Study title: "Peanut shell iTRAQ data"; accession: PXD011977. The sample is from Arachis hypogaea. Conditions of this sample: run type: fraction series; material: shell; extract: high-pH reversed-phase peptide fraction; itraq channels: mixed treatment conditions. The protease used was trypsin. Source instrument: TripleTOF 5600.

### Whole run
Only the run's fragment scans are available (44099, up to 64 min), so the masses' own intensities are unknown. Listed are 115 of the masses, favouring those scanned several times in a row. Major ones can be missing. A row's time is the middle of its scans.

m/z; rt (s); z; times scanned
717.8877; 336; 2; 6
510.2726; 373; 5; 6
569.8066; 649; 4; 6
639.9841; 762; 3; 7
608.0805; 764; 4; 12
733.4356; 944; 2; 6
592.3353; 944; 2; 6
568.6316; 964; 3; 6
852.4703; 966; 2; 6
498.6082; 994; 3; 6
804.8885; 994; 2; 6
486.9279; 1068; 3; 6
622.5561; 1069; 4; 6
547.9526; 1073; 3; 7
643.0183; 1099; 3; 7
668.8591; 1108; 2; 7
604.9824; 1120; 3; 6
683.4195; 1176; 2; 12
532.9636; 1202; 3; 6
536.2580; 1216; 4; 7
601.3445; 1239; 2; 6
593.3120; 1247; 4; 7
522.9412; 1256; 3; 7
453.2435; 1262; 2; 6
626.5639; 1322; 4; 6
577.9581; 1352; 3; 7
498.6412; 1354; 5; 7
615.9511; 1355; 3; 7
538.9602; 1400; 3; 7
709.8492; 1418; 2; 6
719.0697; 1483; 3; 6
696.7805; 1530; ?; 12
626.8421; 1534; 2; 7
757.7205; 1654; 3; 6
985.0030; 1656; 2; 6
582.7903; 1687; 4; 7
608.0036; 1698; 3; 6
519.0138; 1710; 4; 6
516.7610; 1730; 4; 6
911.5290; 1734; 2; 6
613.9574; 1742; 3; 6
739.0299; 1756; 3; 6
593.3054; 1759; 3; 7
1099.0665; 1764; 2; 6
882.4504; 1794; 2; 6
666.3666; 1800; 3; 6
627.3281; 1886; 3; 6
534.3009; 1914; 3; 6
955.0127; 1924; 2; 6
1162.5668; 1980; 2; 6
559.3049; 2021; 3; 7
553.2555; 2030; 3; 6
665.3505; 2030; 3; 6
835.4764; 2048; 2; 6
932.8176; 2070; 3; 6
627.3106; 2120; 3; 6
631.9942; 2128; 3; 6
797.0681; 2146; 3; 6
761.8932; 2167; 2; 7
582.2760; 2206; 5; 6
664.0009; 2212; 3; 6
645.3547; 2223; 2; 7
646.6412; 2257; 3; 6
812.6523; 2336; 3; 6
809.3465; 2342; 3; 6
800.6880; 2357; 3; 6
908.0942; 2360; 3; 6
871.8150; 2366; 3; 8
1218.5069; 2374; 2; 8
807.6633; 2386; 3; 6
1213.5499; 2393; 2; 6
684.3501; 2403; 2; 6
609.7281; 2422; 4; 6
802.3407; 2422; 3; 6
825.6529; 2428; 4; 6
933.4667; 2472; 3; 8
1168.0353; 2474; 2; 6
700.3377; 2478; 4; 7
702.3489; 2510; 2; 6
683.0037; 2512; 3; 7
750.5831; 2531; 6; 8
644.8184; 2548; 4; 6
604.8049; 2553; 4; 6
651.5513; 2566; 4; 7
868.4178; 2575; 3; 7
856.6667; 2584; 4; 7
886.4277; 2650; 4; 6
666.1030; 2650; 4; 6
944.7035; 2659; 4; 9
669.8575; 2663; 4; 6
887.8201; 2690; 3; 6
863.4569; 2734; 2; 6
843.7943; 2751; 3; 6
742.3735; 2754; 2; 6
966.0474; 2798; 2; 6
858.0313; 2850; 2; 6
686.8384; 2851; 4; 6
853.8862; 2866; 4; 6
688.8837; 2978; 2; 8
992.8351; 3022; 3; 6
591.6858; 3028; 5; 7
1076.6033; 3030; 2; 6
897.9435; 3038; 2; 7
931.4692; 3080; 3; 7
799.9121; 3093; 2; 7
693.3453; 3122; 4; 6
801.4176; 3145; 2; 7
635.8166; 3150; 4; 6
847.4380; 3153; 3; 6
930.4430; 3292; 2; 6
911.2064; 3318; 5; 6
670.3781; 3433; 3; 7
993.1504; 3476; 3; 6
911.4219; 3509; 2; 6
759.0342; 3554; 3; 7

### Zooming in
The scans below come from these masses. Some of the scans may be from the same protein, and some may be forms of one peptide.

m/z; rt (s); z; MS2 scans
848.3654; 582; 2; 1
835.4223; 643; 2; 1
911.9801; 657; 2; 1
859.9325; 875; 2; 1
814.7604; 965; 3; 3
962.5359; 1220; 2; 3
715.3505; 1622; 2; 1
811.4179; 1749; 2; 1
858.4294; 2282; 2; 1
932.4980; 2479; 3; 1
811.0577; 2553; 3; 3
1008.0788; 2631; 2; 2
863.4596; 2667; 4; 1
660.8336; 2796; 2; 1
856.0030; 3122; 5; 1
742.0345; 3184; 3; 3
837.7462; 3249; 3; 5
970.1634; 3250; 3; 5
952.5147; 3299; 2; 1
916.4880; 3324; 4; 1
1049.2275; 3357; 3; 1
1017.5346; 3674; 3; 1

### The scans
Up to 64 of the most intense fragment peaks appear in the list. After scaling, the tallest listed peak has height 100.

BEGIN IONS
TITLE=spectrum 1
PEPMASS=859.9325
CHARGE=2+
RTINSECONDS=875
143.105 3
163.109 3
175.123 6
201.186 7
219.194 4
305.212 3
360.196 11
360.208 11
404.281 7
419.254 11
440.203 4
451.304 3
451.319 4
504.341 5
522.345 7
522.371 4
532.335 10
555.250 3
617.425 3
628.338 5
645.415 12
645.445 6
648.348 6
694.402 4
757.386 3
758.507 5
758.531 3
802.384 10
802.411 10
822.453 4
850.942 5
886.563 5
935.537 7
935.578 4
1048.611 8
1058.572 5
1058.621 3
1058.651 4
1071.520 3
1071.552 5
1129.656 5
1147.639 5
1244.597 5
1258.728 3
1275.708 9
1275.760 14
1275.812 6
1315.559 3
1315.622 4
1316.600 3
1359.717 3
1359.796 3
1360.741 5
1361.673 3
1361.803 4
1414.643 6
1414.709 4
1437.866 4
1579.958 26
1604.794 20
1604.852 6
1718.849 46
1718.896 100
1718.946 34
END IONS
Possible sequences:
#1 [+304.2054]-VEDLSNEPQVER | 0.90
Source protein: ACT domain-containing protein (Ahy_A03g010705, A0A445DN93)
Annotated peaks: 1718.896 [p], 404.281 [b(1)], 648.348 [b(3)], 628.338 [y(5)], 1071.552 [y(9)], 850.942 [p-H2O^2], 1315.622 [y(11)], 757.386 [y(6)], 305.212 [tag ion]

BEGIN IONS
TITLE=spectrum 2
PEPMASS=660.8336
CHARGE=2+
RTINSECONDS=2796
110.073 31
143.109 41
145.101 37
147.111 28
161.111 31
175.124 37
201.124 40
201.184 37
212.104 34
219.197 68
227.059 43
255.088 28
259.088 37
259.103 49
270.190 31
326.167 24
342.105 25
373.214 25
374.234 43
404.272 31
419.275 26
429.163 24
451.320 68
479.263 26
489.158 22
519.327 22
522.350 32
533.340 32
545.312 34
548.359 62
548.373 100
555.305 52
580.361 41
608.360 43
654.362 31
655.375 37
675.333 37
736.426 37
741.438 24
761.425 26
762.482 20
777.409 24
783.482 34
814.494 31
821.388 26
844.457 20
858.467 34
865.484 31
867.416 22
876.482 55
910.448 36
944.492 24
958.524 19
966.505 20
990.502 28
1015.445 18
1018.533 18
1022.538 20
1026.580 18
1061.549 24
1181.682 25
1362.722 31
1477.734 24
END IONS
Possible sequences: not identified

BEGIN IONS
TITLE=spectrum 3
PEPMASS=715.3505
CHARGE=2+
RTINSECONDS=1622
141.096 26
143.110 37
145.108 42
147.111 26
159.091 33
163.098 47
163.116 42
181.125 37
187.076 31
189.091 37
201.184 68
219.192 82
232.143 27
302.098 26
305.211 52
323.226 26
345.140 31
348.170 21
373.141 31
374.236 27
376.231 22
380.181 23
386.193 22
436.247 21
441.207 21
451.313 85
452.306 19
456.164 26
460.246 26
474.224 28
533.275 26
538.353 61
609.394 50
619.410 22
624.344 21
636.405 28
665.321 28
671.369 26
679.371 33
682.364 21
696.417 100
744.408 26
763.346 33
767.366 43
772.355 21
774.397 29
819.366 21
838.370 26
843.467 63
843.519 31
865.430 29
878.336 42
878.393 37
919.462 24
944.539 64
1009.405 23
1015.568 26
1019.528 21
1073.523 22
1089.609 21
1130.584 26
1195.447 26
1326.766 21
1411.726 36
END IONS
Possible sequences: not identified

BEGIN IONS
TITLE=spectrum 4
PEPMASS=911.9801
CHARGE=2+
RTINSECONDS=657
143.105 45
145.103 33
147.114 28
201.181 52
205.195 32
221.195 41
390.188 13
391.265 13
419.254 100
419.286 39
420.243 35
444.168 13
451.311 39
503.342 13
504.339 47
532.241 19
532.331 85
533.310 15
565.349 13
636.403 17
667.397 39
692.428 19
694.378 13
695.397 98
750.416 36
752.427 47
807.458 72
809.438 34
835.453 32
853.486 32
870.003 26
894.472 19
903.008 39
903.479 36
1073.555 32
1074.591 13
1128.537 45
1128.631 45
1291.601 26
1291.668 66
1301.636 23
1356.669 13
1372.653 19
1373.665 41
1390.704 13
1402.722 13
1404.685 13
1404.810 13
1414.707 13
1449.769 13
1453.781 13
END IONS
Possible sequences:
#1 [+304.2054]-NLYGTYGGGANK[+304.2054] | 0.99
Source protein: Aquaporin (Ahy_B07g087877, A0A444YD85)
Annotated peaks: 419.254 [b(1)], 695.397 [b(3)], 532.331 [b(2)], 807.458 [y(6)], 1291.668 [y(10)], 504.339 [a(2)], 752.427 [b(4)], 451.311 [y(1)], 667.397 [a(3)], 903.008 [p-H2O^2], 903.479 [p-NH3^2], 835.453 [b(5)-H2O], 1073.555 [b(7)], 853.486 [b(5)], 1372.653 [b(11)], 636.403 [y(3)], 391.265 [a(1)]

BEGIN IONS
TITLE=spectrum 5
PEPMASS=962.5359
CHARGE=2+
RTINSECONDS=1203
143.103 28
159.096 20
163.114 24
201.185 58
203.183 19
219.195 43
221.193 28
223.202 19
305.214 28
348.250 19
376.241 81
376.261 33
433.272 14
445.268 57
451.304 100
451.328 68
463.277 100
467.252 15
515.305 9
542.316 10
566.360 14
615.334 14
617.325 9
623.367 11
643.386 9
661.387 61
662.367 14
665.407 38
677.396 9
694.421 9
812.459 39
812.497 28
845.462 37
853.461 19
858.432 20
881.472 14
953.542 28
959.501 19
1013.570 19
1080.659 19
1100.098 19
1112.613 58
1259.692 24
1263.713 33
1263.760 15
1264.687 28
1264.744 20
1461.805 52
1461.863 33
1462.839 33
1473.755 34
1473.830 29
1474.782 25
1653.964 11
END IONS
Possible sequences:
#1 [+304.2054]-ASPTPSPAVFVDK[+304.2054] | 0.99
Source protein: Succinate--CoA ligase [ADP-forming] subunit alpha, mitochondrial (Ahy_B05g074385, A0A444YYS4)
Annotated peaks: 463.277 [b(2)], 376.241 [b(1)], 661.387 [b(4)], 1112.613 [b(9)], 445.268 [b(2)-H2O], 1461.805 [y(11)], 665.407 [y(3)], 845.462 [b(6)], 1473.755 [b(12)], 1263.713 [y(9)], 812.497 [y(4)], 953.542 [p-H2O^2], 1259.692 [b(10)], 1013.570 [b(8)], 348.250 [a(1)], 623.367 [y(9)-H2O^2], 542.316 [b(3)-H2O]

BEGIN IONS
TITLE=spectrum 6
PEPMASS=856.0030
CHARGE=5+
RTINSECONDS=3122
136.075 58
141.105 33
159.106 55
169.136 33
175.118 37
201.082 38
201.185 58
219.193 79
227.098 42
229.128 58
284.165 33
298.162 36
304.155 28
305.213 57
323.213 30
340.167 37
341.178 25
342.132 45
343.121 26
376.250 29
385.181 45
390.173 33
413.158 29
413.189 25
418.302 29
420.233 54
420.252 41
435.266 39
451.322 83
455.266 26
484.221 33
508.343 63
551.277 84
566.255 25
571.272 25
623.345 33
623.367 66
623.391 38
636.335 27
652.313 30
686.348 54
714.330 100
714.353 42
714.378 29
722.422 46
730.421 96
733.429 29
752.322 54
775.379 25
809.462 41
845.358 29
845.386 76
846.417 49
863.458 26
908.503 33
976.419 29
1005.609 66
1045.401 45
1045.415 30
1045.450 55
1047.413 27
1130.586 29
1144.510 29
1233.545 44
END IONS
Possible sequences:
#1 [+304.2054]-DMYMMSVAPEDAPNQPEYVEIGIESGLPVSVN[+0.9840]GK[+304.2054] | 0.90
Source protein: argininosuccinate synthase (Ahy_B04g071220, A0A444ZK96)
Annotated peaks: 551.277 [b(2)], 451.322 [y(1)], 845.386 [b(4)], 623.367 [y(3)], 508.343 [y(2)], 136.075 [immonium Y], 305.213 [tag ion], 1045.450 [b(6)-H2O], 686.348 [a(3)], 420.233 [b(1)], 722.422 [y(4)], 1233.545 [b(8)], 714.353 [b(3)], 809.462 [y(5)], 623.345 [y(10)-NH3^2], 1144.510 [b(7)-H2O], 976.419 [b(5)], 566.255 [internal-PNQPE]

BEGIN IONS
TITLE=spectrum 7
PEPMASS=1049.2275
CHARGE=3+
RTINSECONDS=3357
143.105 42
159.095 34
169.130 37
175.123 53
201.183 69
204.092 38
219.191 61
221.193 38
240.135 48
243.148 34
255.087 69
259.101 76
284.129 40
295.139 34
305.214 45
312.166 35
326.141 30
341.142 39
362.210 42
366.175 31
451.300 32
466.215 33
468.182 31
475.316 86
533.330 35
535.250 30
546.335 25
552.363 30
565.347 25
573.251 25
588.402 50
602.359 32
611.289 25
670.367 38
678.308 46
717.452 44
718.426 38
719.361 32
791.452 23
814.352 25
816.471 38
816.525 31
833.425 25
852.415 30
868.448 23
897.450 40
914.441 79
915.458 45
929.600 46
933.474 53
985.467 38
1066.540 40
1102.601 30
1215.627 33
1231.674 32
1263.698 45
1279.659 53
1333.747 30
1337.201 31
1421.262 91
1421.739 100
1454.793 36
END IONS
Possible sequences:
#1 [+304.2054]-GLLEVLSSASEYAQLPIRPGEEEVVR | 0.60
Source protein: RNA helicase (Ahy_A02g005841, A0A445E8L3), if the peptide is right
Annotated peaks: 475.316 [b(2)], 914.441 [y(8)], 1279.659 [y(23)^2], 588.402 [b(3)], 929.600 [b(6)], 305.214 [tag ion], 717.452 [b(4)], 816.525 [b(5)]

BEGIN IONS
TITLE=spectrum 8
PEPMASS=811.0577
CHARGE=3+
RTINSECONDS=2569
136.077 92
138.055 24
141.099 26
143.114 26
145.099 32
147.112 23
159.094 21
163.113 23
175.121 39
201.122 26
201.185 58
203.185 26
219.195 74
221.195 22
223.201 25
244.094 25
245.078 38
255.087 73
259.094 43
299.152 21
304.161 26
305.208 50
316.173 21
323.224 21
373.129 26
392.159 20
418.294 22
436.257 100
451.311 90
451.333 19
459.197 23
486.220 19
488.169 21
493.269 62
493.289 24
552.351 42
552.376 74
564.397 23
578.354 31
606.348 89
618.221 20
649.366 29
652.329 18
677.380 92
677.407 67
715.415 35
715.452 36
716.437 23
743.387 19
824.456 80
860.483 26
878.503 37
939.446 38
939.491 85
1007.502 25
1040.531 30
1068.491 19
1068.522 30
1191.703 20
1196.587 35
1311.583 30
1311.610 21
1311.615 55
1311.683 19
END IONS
Possible sequences:
#1 [+304.2054]-MGLAFDEQDLEYYTK[+304.2054] | 0.99
Source protein: phosphoribosylformylglycinamidine synthase (Ahy_A08g040231, A0A445BYL8)
Annotated peaks: 436.257 [b(1)], 136.077 [immonium Y], 451.311 [y(1)], 606.348 [b(3)], 939.491 [b(6)], 824.456 [b(5)], 552.376 [y(2)], 677.407 [b(4)], 493.269 [b(2)], 1311.615 [b(9)], 245.078 [internal-DE], 878.503 [y(4)], 715.415 [y(3)], 1196.587 [b(8)], 578.354 [a(3)], 1068.522 [b(7)], 1040.531 [a(7)], 860.483 [y(4)-H2O], 244.094 [internal-QD], 486.220 [internal-EQDL]

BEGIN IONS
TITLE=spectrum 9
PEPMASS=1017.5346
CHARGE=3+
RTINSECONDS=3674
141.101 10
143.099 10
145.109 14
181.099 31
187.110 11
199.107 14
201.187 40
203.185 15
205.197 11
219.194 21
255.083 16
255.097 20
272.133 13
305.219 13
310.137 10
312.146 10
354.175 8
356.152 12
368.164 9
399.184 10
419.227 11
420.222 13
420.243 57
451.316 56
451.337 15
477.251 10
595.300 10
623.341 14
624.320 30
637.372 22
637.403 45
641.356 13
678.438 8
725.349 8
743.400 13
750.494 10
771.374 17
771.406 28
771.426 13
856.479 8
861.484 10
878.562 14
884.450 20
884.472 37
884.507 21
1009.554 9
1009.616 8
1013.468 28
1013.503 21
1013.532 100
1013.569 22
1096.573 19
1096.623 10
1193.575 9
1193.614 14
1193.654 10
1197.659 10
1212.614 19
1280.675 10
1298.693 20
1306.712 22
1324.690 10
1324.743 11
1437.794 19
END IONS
Possible sequences:
#1 [+304.2054]-N[+0.9840]GFFIEPTIITDVTTSMQIWK[+304.2054] | 0.98
Source protein: aminobutyraldehyde dehydrogenase (Ahy_A01g001790, A0A445EPG6)
Annotated peaks: 1013.532 [b(6)], 420.243 [b(1)], 451.316 [y(1)], 637.403 [y(2)], 884.472 [b(5)], 624.320 [b(3)], 771.406 [b(4)], 1306.712 [b(9)-H2O], 1298.693 [y(8)], 1437.794 [b(10)], 199.107 [internal-PT], 1193.614 [b(8)-H2O], 743.400 [a(4)], 641.356 [y(8)-NH3^2], 1280.675 [y(8)-H2O], 1096.623 [y(6)], 1197.659 [y(7)], 1324.690 [b(9)], 750.494 [y(3)]

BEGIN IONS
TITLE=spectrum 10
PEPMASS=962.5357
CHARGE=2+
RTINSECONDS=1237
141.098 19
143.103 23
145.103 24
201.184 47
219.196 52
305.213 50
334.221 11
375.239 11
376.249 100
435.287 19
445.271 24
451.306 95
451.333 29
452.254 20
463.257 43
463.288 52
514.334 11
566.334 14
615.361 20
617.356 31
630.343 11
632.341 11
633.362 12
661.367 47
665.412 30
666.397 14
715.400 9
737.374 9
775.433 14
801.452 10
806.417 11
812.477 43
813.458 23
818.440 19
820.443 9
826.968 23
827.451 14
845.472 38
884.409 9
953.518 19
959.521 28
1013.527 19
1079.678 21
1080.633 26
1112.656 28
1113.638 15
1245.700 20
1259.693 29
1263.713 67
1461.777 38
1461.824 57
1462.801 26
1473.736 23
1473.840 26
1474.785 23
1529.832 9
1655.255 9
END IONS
Same precursor as scan 5. Recurring here: that scan's b(1), b(2), b(6), b(10), y(3), y(9) and y(11).
Possible sequences:
#1 [+304.2054]-ASPTPSPAVFVDK[+304.2054] | 0.99
Source protein: Succinate--CoA ligase [ADP-forming] subunit alpha, mitochondrial (Ahy_B05g074385, A0A444YYS4)
Annotated peaks: 376.249 [b(1)], 1263.713 [y(9)], 1461.824 [y(11)], 463.288 [b(2)], 305.213 [tag ion], 812.477 [y(4)], 845.472 [b(6)], 665.412 [y(3)], 1259.693 [b(10)], 445.271 [b(2)-H2O], 1245.700 [y(9)-H2O], 435.287 [a(2)], 827.451 [b(6)-H2O], 566.334 [y(2)]

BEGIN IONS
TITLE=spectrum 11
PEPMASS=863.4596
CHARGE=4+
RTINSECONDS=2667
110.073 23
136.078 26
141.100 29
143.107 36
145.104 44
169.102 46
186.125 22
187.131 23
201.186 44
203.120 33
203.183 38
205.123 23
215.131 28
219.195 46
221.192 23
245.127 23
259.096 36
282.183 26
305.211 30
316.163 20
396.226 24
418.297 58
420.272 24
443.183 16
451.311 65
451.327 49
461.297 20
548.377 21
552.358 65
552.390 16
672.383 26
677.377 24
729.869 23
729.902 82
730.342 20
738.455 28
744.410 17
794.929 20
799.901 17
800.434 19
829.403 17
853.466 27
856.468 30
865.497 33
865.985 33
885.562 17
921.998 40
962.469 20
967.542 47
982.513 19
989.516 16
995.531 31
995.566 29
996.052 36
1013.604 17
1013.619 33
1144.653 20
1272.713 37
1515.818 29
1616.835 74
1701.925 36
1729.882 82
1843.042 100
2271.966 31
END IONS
Possible sequences: none found

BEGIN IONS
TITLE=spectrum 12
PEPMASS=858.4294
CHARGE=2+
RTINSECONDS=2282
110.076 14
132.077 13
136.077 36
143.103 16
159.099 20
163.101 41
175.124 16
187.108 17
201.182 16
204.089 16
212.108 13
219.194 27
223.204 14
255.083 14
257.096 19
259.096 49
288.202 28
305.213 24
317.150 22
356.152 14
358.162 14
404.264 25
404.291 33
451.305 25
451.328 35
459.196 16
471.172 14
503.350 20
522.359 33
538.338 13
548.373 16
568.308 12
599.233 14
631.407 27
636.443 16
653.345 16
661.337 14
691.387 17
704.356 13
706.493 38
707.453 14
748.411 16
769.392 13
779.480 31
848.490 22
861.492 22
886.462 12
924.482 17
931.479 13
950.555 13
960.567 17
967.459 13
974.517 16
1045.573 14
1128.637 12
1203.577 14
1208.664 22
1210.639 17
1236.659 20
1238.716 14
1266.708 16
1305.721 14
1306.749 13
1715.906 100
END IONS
Possible sequences:
#1 [+304.2054]-SVAEGLVFEYPNS | 0.90
Source protein: DJ-1/PfpI domain-containing protein (Ahy_B10g103109, A0A444X357)
Annotated peaks: 136.077 [immonium Y], 305.213 [tag ion], 861.492 [b(6)], 317.150 [y(3)], 1236.659 [b(9)], 691.387 [b(4)], 960.567 [b(7)], 748.411 [b(5)]

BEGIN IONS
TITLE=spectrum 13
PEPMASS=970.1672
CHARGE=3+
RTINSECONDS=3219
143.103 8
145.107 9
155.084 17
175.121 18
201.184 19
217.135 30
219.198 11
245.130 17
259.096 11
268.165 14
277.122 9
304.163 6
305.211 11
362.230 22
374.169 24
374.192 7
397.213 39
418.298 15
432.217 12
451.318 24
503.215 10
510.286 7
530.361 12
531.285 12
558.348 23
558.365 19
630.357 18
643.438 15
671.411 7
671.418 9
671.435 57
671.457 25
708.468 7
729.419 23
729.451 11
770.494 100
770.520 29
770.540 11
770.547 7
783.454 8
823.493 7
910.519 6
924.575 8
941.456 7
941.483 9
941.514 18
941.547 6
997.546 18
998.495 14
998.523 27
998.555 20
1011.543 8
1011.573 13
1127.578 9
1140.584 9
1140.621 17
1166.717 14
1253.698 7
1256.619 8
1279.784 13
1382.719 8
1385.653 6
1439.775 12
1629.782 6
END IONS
Possible sequences:
#1 [+304.2054]-GPVLVPGLELPFEEEGPDVVVQER | 0.99
Source protein: CBM20 domain-containing protein (Ahy_B02g061162, A0A445AKG0)
Annotated peaks: 671.435 [b(4)], 770.520 [b(5)], 998.523 [y(9)], 374.169 [internal-PFE], 729.419 [y(6)], 558.348 [b(3)], 362.230 [b(1)], 941.514 [y(8)], 175.121 [y(1)], 630.357 [y(5)], 268.165 [internal-PGL], 1166.717 [b(9)], 1279.784 [b(10)], 530.361 [a(3)], 531.285 [y(4)], 432.217 [y(3)], 305.211 [tag ion], 503.215 [internal-PFEE], 1127.578 [y(10)], 1256.619 [y(11)], 924.575 [b(7)], 1385.653 [y(12)], 304.163 [y(2)], 1629.782 [y(14)]
Looks chimeric with: [+304.2054]-LTYTLDEIEGPFEVSSDGTVK[+304.2054]/3 at m/z 970.16, with 451.318 [y(1)], 783.454 [b(4)], 910.519 [y(6)], 997.546 [y(7)], 1253.698 [b(8)]

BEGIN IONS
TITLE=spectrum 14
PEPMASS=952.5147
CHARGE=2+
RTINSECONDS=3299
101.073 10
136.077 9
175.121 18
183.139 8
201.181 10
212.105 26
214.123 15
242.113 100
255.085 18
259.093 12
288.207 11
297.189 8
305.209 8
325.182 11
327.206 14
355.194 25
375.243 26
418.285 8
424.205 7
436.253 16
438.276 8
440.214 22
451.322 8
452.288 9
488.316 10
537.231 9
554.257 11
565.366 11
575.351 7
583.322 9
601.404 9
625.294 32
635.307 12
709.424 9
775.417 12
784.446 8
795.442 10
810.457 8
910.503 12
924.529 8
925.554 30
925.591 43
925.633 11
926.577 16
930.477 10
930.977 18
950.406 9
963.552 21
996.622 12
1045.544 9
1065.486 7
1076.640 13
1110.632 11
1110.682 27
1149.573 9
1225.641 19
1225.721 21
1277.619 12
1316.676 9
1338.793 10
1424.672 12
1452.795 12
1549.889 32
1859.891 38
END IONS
Possible sequences:
#1 [+42.0106]-AQIPNLDNAPINLISIR | 0.99
Source protein: Malic enzyme N-terminal domain-containing protein (Ahy_B03g066091, A0A445A335)
Annotated peaks: 242.113 [b(2)], 925.591 [y(8)], 1549.889 [y(14)], 625.294 [internal-PNLDNA], 1110.682 [y(10)], 375.243 [y(3)], 355.194 [b(3)], 440.214 [internal-PNLD], 1225.721 [y(11)], 175.121 [y(1)], 214.123 [a(2)], 327.206 [a(3)], 1452.795 [y(13)], 996.622 [y(9)], 288.207 [y(2)], 554.257 [internal-PNLDN], 488.316 [y(4)], 1338.793 [y(12)], 601.404 [y(5)], 438.276 [internal-IPNL]

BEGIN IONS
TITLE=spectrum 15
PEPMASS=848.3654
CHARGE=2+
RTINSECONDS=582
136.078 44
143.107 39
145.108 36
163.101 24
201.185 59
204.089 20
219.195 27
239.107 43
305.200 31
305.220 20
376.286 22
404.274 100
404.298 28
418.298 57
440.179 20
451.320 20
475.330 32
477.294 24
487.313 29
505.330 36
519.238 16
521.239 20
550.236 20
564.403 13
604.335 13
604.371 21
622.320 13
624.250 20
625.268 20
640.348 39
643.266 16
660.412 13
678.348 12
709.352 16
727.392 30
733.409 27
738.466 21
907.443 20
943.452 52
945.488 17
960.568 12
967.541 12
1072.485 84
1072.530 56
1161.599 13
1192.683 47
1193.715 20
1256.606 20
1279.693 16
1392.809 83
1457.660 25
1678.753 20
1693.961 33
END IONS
Possible sequences:
#1 [+304.2054]-TAYSTDEPSSGGYG | 0.99
Source protein: Abscisic stress-ripening protein (Ahy_B09g099345, A0A444XUG3)
Annotated peaks: 1072.530 [b(7)], 943.452 [b(6)], 136.078 [immonium Y], 640.348 [b(3)], 727.392 [b(4)], 1457.660 [b(12)], 477.294 [b(2)], 440.179 [y(5)], 1256.606 [b(9)]

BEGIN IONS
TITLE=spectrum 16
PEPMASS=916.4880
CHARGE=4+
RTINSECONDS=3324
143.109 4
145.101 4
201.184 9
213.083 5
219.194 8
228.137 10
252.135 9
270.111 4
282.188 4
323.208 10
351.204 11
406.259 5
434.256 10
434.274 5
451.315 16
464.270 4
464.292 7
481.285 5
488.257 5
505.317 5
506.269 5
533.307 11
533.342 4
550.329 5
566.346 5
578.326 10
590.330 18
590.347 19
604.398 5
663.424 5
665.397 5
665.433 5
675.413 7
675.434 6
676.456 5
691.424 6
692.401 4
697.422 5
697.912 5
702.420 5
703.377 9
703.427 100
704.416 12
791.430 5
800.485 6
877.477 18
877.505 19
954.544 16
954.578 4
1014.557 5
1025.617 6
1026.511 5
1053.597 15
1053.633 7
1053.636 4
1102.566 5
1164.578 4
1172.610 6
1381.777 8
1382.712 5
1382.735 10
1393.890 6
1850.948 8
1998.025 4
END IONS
Possible sequences:
#1 [+304.2054]-EVGLPPGVLNILTGFGPDAGAPLASHPDVDK[+304.2054] at M+1 | 0.85
#2 [+304.2054]-EVGLPPGVLN[+0.9840]ILTGFGPDAGAPLASHPDVDK[+304.2054] | 0.15
Source protein: a variant or close relative of aminobutyraldehyde dehydrogenase (Ahy_A01g001790, A0A445EPG6)
Annotated peaks for the first candidate: 703.427 [b(4)], 877.505 [y(5)], 590.347 [b(3)], 451.315 [y(1)], 954.544 [b(7)], 351.204 [internal-PPGV], 434.256 [b(1)], 228.137 [internal-LN], 1382.735 [y(10)], 578.326 [internal-PPGVLN], 252.135 [internal-PPG], 1850.948 [y(16)], 1053.633 [b(8)], 675.434 [a(4)], 800.485 [b(5)], 1172.610 [y(8)], 406.259 [a(1)], 1014.557 [y(6)], 566.346 [y(2)], 791.430 [y(13)^2], 506.269 [internal-PLASH], 1998.025 [y(17)], 270.111 [internal-GPD]

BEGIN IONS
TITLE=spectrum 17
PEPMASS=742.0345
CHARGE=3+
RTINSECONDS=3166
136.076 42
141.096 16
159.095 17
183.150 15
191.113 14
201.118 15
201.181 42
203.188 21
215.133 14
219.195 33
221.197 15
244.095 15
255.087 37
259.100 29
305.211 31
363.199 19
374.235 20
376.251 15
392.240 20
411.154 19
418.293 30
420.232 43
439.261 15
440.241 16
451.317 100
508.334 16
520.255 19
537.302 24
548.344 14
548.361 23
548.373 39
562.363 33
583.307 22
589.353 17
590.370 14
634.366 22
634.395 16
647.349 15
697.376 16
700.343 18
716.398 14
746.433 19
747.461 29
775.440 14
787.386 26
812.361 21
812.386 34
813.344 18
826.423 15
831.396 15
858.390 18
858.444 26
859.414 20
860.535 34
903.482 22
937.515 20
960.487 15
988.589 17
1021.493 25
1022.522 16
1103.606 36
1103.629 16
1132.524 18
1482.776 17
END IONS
Possible sequences:
#1 [+304.2054]-LTDLLQDVYASYPQHR at M+1 | 0.25
Source protein: Uncharacterized protein (Ahy_B03g062802, A0A444ZVR5), if the peptide is right
Annotated peaks: 136.076 [immonium Y], 860.535 [b(5)], 305.211 [tag ion], 418.293 [b(1)], 747.461 [b(4)], 787.386 [y(6)], 1021.493 [y(8)], 634.366 [b(3)], 520.255 [y(4)-NH3], 700.343 [y(5)], 988.589 [b(6)], 1103.629 [b(7)], 440.241 [y(3)]

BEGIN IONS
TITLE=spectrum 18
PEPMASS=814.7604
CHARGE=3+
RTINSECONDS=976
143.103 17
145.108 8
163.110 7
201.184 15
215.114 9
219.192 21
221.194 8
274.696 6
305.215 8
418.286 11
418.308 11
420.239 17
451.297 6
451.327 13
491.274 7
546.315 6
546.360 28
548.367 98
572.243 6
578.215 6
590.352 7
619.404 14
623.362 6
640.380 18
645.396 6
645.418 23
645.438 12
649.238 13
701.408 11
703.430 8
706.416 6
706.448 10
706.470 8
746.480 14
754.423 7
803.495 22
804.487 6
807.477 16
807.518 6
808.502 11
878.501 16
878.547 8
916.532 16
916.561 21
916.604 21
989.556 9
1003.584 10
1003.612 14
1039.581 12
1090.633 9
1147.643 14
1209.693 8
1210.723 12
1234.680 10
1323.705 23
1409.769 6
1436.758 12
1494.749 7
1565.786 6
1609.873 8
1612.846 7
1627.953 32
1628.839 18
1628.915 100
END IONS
Possible sequences:
#1 [+304.2054]-LQVTGISSGSSDGAATSAPK[+304.2054] | 0.99
Source protein: Translation machinery-associated protein 22 (Ahy_A03g014081, A0A445DX75)
Annotated peaks: 548.367 [y(2)], 546.360 [b(2)], 645.418 [b(3)], 803.495 [b(5)], 916.561 [b(6)], 807.477 [y(5)], 1003.612 [b(7)], 1147.643 [b(9)], 619.404 [y(3)], 746.480 [b(4)], 451.327 [y(1)], 1436.758 [b(12)], 418.286 [b(1)], 706.448 [y(4)], 1234.680 [b(10)], 989.556 [y(8)-NH3], 1090.633 [b(8)]

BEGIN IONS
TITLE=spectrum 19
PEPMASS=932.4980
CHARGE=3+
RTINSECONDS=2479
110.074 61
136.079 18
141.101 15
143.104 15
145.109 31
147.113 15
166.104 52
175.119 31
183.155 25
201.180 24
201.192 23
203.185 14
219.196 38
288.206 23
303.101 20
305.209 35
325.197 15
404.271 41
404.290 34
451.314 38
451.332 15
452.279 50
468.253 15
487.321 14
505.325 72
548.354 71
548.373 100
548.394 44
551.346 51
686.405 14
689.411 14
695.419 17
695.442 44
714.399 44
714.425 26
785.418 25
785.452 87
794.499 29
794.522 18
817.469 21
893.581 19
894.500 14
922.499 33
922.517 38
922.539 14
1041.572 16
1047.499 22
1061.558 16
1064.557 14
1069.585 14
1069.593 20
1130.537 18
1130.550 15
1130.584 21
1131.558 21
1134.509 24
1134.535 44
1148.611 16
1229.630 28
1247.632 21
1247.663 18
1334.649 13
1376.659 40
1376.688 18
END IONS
Possible sequences:
#1 [+304.2054]-VTPSGADESVEIGAGDLVVFPK[+304.2054] | 0.99
Source protein: (S)-ureidoglycine aminohydrolase cupin domain-containing protein (Ahy_A09g043626, A0A445BIS6)
Annotated peaks: 548.373 [y(2)], 505.325 [b(2)], 695.442 [y(3)], 451.314 [y(1)], 305.209 [tag ion], 794.499 [y(4)], 1229.630 [b(10)-H2O], 817.469 [b(6)], 1247.632 [b(10)], 893.581 [y(5)], 1376.688 [b(11)], 1061.558 [b(8)], 1130.550 [b(9)-H2O], 487.321 [b(2)-H2O], 689.411 [b(4)]

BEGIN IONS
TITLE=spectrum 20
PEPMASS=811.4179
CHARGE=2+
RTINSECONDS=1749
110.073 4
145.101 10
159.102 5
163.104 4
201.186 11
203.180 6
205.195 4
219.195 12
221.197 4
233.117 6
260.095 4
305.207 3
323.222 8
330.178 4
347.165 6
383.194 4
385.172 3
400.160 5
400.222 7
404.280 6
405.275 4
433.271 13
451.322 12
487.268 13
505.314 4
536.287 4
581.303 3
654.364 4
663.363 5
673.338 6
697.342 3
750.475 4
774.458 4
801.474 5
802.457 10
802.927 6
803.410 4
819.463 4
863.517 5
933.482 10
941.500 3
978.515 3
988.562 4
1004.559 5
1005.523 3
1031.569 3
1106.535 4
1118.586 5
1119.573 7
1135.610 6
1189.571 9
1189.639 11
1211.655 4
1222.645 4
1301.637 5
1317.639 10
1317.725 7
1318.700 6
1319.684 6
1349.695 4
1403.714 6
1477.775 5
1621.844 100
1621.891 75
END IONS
Possible sequences:
#1 [+304.2054]-QANALFWSPAGR | 0.99
Source protein: Eukaryotic translation initiation factor 3 subunit B (Ahy_B10g104643, A0A444X619)
Annotated peaks: 433.271 [b(1)], 487.268 [y(5)], 802.457 [b(5)], 933.482 [y(8)], 400.222 [y(4)], 802.927 [p-NH3^2], 673.338 [y(6)], 1135.610 [b(7)], 1319.684 [b(9)], 1118.586 [y(10)], 405.275 [a(1)], 383.194 [y(4)-NH3], 1222.645 [b(8)]

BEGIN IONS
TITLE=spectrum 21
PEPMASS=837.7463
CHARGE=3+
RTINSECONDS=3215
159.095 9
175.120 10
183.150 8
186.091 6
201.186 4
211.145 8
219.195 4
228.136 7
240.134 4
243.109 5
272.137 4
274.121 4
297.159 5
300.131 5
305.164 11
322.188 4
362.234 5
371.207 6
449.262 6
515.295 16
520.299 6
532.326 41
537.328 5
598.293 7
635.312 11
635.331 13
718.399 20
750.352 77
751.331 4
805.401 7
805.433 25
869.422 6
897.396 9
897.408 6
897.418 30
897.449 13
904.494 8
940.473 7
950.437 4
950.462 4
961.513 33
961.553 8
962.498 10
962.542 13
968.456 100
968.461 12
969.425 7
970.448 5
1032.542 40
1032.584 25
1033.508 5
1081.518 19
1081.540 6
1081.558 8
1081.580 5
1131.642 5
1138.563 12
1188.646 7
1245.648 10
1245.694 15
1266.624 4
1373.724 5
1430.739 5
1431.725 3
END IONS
Possible sequences:
#1 [+304.2054]-GSADDFAIGGAGGVAGVSWPIFR | 0.99
Source protein: Eukaryotic translation initiation factor 3 subunit B (Ahy_B10g104643, A0A444X619)
Annotated peaks: 750.352 [b(5)], 532.326 [y(4)], 1032.542 [y(9)], 961.513 [y(8)], 897.418 [b(6)], 805.433 [y(6)], 718.399 [y(5)], 515.295 [y(4)-NH3], 1245.694 [y(12)], 635.331 [b(4)], 1138.563 [b(9)], 968.461 [b(7)], 305.164 [y(2)-NH3], 175.120 [y(1)], 159.095 [immonium W], 211.145 [internal-PI], 904.494 [y(7)], 183.150 [internal-PI-CO], 1188.646 [y(11)], 1081.540 [b(8)], 520.299 [b(3)], 869.422 [a(6)], 449.262 [b(2)], 362.234 [b(1)], 243.109 [internal-GGAG], 1430.739 [y(15)], 1131.642 [y(10)], 1373.724 [y(14)], 322.188 [y(2)], 1266.624 [b(11)], 950.462 [b(7)-H2O]

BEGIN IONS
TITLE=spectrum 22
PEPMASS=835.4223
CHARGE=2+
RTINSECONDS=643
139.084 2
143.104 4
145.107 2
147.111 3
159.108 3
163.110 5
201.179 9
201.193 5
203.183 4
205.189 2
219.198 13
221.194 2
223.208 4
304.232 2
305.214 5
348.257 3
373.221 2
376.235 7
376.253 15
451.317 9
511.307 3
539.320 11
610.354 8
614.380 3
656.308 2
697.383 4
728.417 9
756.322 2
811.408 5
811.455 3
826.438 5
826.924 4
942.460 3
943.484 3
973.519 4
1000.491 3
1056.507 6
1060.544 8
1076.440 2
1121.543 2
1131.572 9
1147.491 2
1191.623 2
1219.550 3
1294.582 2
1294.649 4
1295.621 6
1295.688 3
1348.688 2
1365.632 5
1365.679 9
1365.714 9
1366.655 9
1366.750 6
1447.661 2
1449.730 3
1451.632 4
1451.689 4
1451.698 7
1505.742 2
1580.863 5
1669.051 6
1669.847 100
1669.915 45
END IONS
Possible sequences:
#1 [+304.2054]-AYASNMGGYK[+304.2054] | 0.99
Source protein: Glucose-1-phosphate adenylyltransferase (Ahy_B07g088868, A0A444YFQ5)
Annotated peaks: 376.253 [b(1)], 539.320 [b(2)], 728.417 [y(4)], 1131.572 [y(8)], 451.317 [y(1)], 1060.544 [y(7)], 610.354 [b(3)], 1056.507 [b(8)], 305.214 [tag ion], 826.438 [p-H2O^2], 973.519 [y(6)], 697.383 [b(4)], 1294.649 [y(9)], 826.924 [p-NH3^2], 1219.550 [b(9)], 942.460 [b(6)], 614.380 [y(2)], 348.257 [a(1)]

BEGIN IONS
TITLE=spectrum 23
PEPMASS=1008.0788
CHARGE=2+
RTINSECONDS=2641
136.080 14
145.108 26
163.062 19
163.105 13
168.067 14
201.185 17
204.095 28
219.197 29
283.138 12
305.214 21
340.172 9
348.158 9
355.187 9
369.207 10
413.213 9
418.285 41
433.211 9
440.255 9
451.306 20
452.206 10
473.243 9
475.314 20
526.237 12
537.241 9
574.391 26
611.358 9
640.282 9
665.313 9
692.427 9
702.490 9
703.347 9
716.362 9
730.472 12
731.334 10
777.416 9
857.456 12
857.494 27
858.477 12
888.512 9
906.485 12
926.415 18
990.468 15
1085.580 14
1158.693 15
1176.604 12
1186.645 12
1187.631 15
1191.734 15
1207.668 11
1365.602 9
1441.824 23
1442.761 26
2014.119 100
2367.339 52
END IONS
Possible sequences:
#1 [+304.2054]-IGVGVVTLDGTILSNPR | 0.90
Source protein: N(6)-L-threonylcarbamoyladenine synthase (Ahy_A03g014793, A0A445DYR2)
Annotated peaks: 857.494 [y(8)], 574.391 [b(3)], 1441.824 [y(14)], 475.314 [b(2)], 1158.693 [b(9)], 1085.580 [y(10)], 730.472 [b(5)], 1186.645 [y(11)], 473.243 [y(4)]

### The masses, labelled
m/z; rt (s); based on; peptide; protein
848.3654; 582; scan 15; [+304.2054]-TAYSTDEPSSGGYG; Abscisic stress-ripening protein (A0A444XUG3)
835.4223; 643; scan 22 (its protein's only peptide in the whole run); [+304.2054]-AYASNMGGYK[+304.2054]; Glucose-1-phosphate adenylyltransferase (A0A444YFQ5) (rests on one peptide)
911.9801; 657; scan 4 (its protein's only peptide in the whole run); [+304.2054]-NLYGTYGGGANK[+304.2054]; Aquaporin (A0A444YD85) (rests on one peptide)
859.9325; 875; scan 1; [+304.2054]-VEDLSNEPQVER; ACT domain-containing protein (A0A445DN93)
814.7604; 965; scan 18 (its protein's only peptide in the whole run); [+304.2054]-LQVTGISSGSSDGAATSAPK[+304.2054]; Translation machinery-associated protein 22 (A0A445DX75) (rests on one peptide)
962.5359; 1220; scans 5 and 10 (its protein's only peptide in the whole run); [+304.2054]-ASPTPSPAVFVDK[+304.2054]; Succinate--CoA ligase [ADP-forming] subunit alpha, mitochondrial (A0A444YYS4) (rests on one peptide)
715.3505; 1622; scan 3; unlabelled; -
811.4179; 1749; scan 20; [+304.2054]-QANALFWSPAGR; Eukaryotic translation initiation factor 3 subunit B (A0A444X619)
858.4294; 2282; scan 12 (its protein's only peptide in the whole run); [+304.2054]-SVAEGLVFEYPNS; DJ-1/PfpI domain-containing protein (A0A444X357) (rests on one peptide)
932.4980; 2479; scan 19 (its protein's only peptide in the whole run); [+304.2054]-VTPSGADESVEIGAGDLVVFPK[+304.2054]; (S)-ureidoglycine aminohydrolase cupin domain-containing protein (A0A445BIS6) (rests on one peptide)
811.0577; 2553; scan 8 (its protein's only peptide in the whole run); [+304.2054]-MGLAFDEQDLEYYTK[+304.2054]; phosphoribosylformylglycinamidine synthase (A0A445BYL8) (rests on one peptide)
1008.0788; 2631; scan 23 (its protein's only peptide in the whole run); [+304.2054]-IGVGVVTLDGTILSNPR; N(6)-L-threonylcarbamoyladenine synthase (A0A445DYR2) (rests on one peptide)
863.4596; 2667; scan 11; unlabelled; -
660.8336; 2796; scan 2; unlabelled; -
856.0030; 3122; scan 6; [+304.2054]-DMYMMSVAPEDAPNQPEYVEIGIESGLPVSVN[+0.9840]GK[+304.2054]; argininosuccinate synthase (A0A444ZK96)
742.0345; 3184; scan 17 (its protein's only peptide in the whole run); [+304.2054]-LTDLLQDVYASYPQHR at M+1 (only a guess); Uncharacterized protein (A0A444ZVR5), if the peptide is right (rests on one peptide)
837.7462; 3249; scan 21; [+304.2054]-GSADDFAIGGAGGVAGVSWPIFR; Eukaryotic translation initiation factor 3 subunit B (A0A444X619)
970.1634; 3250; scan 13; [+304.2054]-GPVLVPGLELPFEEEGPDVVVQER; CBM20 domain-containing protein (A0A445AKG0)
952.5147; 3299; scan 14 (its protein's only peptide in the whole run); [+42.0106]-AQIPNLDNAPINLISIR; Malic enzyme N-terminal domain-containing protein (A0A445A335) (rests on one peptide)
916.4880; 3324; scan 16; [+304.2054]-EVGLPPGVLNILTGFGPDAGAPLASHPDVDK[+304.2054] at M+1; a variant or close relative of aminobutyraldehyde dehydrogenase (A0A445EPG6)
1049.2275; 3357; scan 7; [+304.2054]-GLLEVLSSASEYAQLPIRPGEEEVVR (uncertain); RNA helicase (A0A445E8L3), if the peptide is right
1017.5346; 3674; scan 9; [+304.2054]-N[+0.9840]GFFIEPTIITDVTTSMQIWK[+304.2054]; aminobutyraldehyde dehydrogenase (A0A445EPG6)

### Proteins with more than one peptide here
- Scans 9 and 16: 2 peptides of aminobutyraldehyde dehydrogenase (Ahy_A01g001790, A0A445EPG6) or of its close relatives.
- Scans 20 and 21: 2 peptides of Eukaryotic translation initiation factor 3 subunit B (Ahy_B10g104643, A0A444X619). These scans cover residues 303-325 and 515-526 of its 717 residues.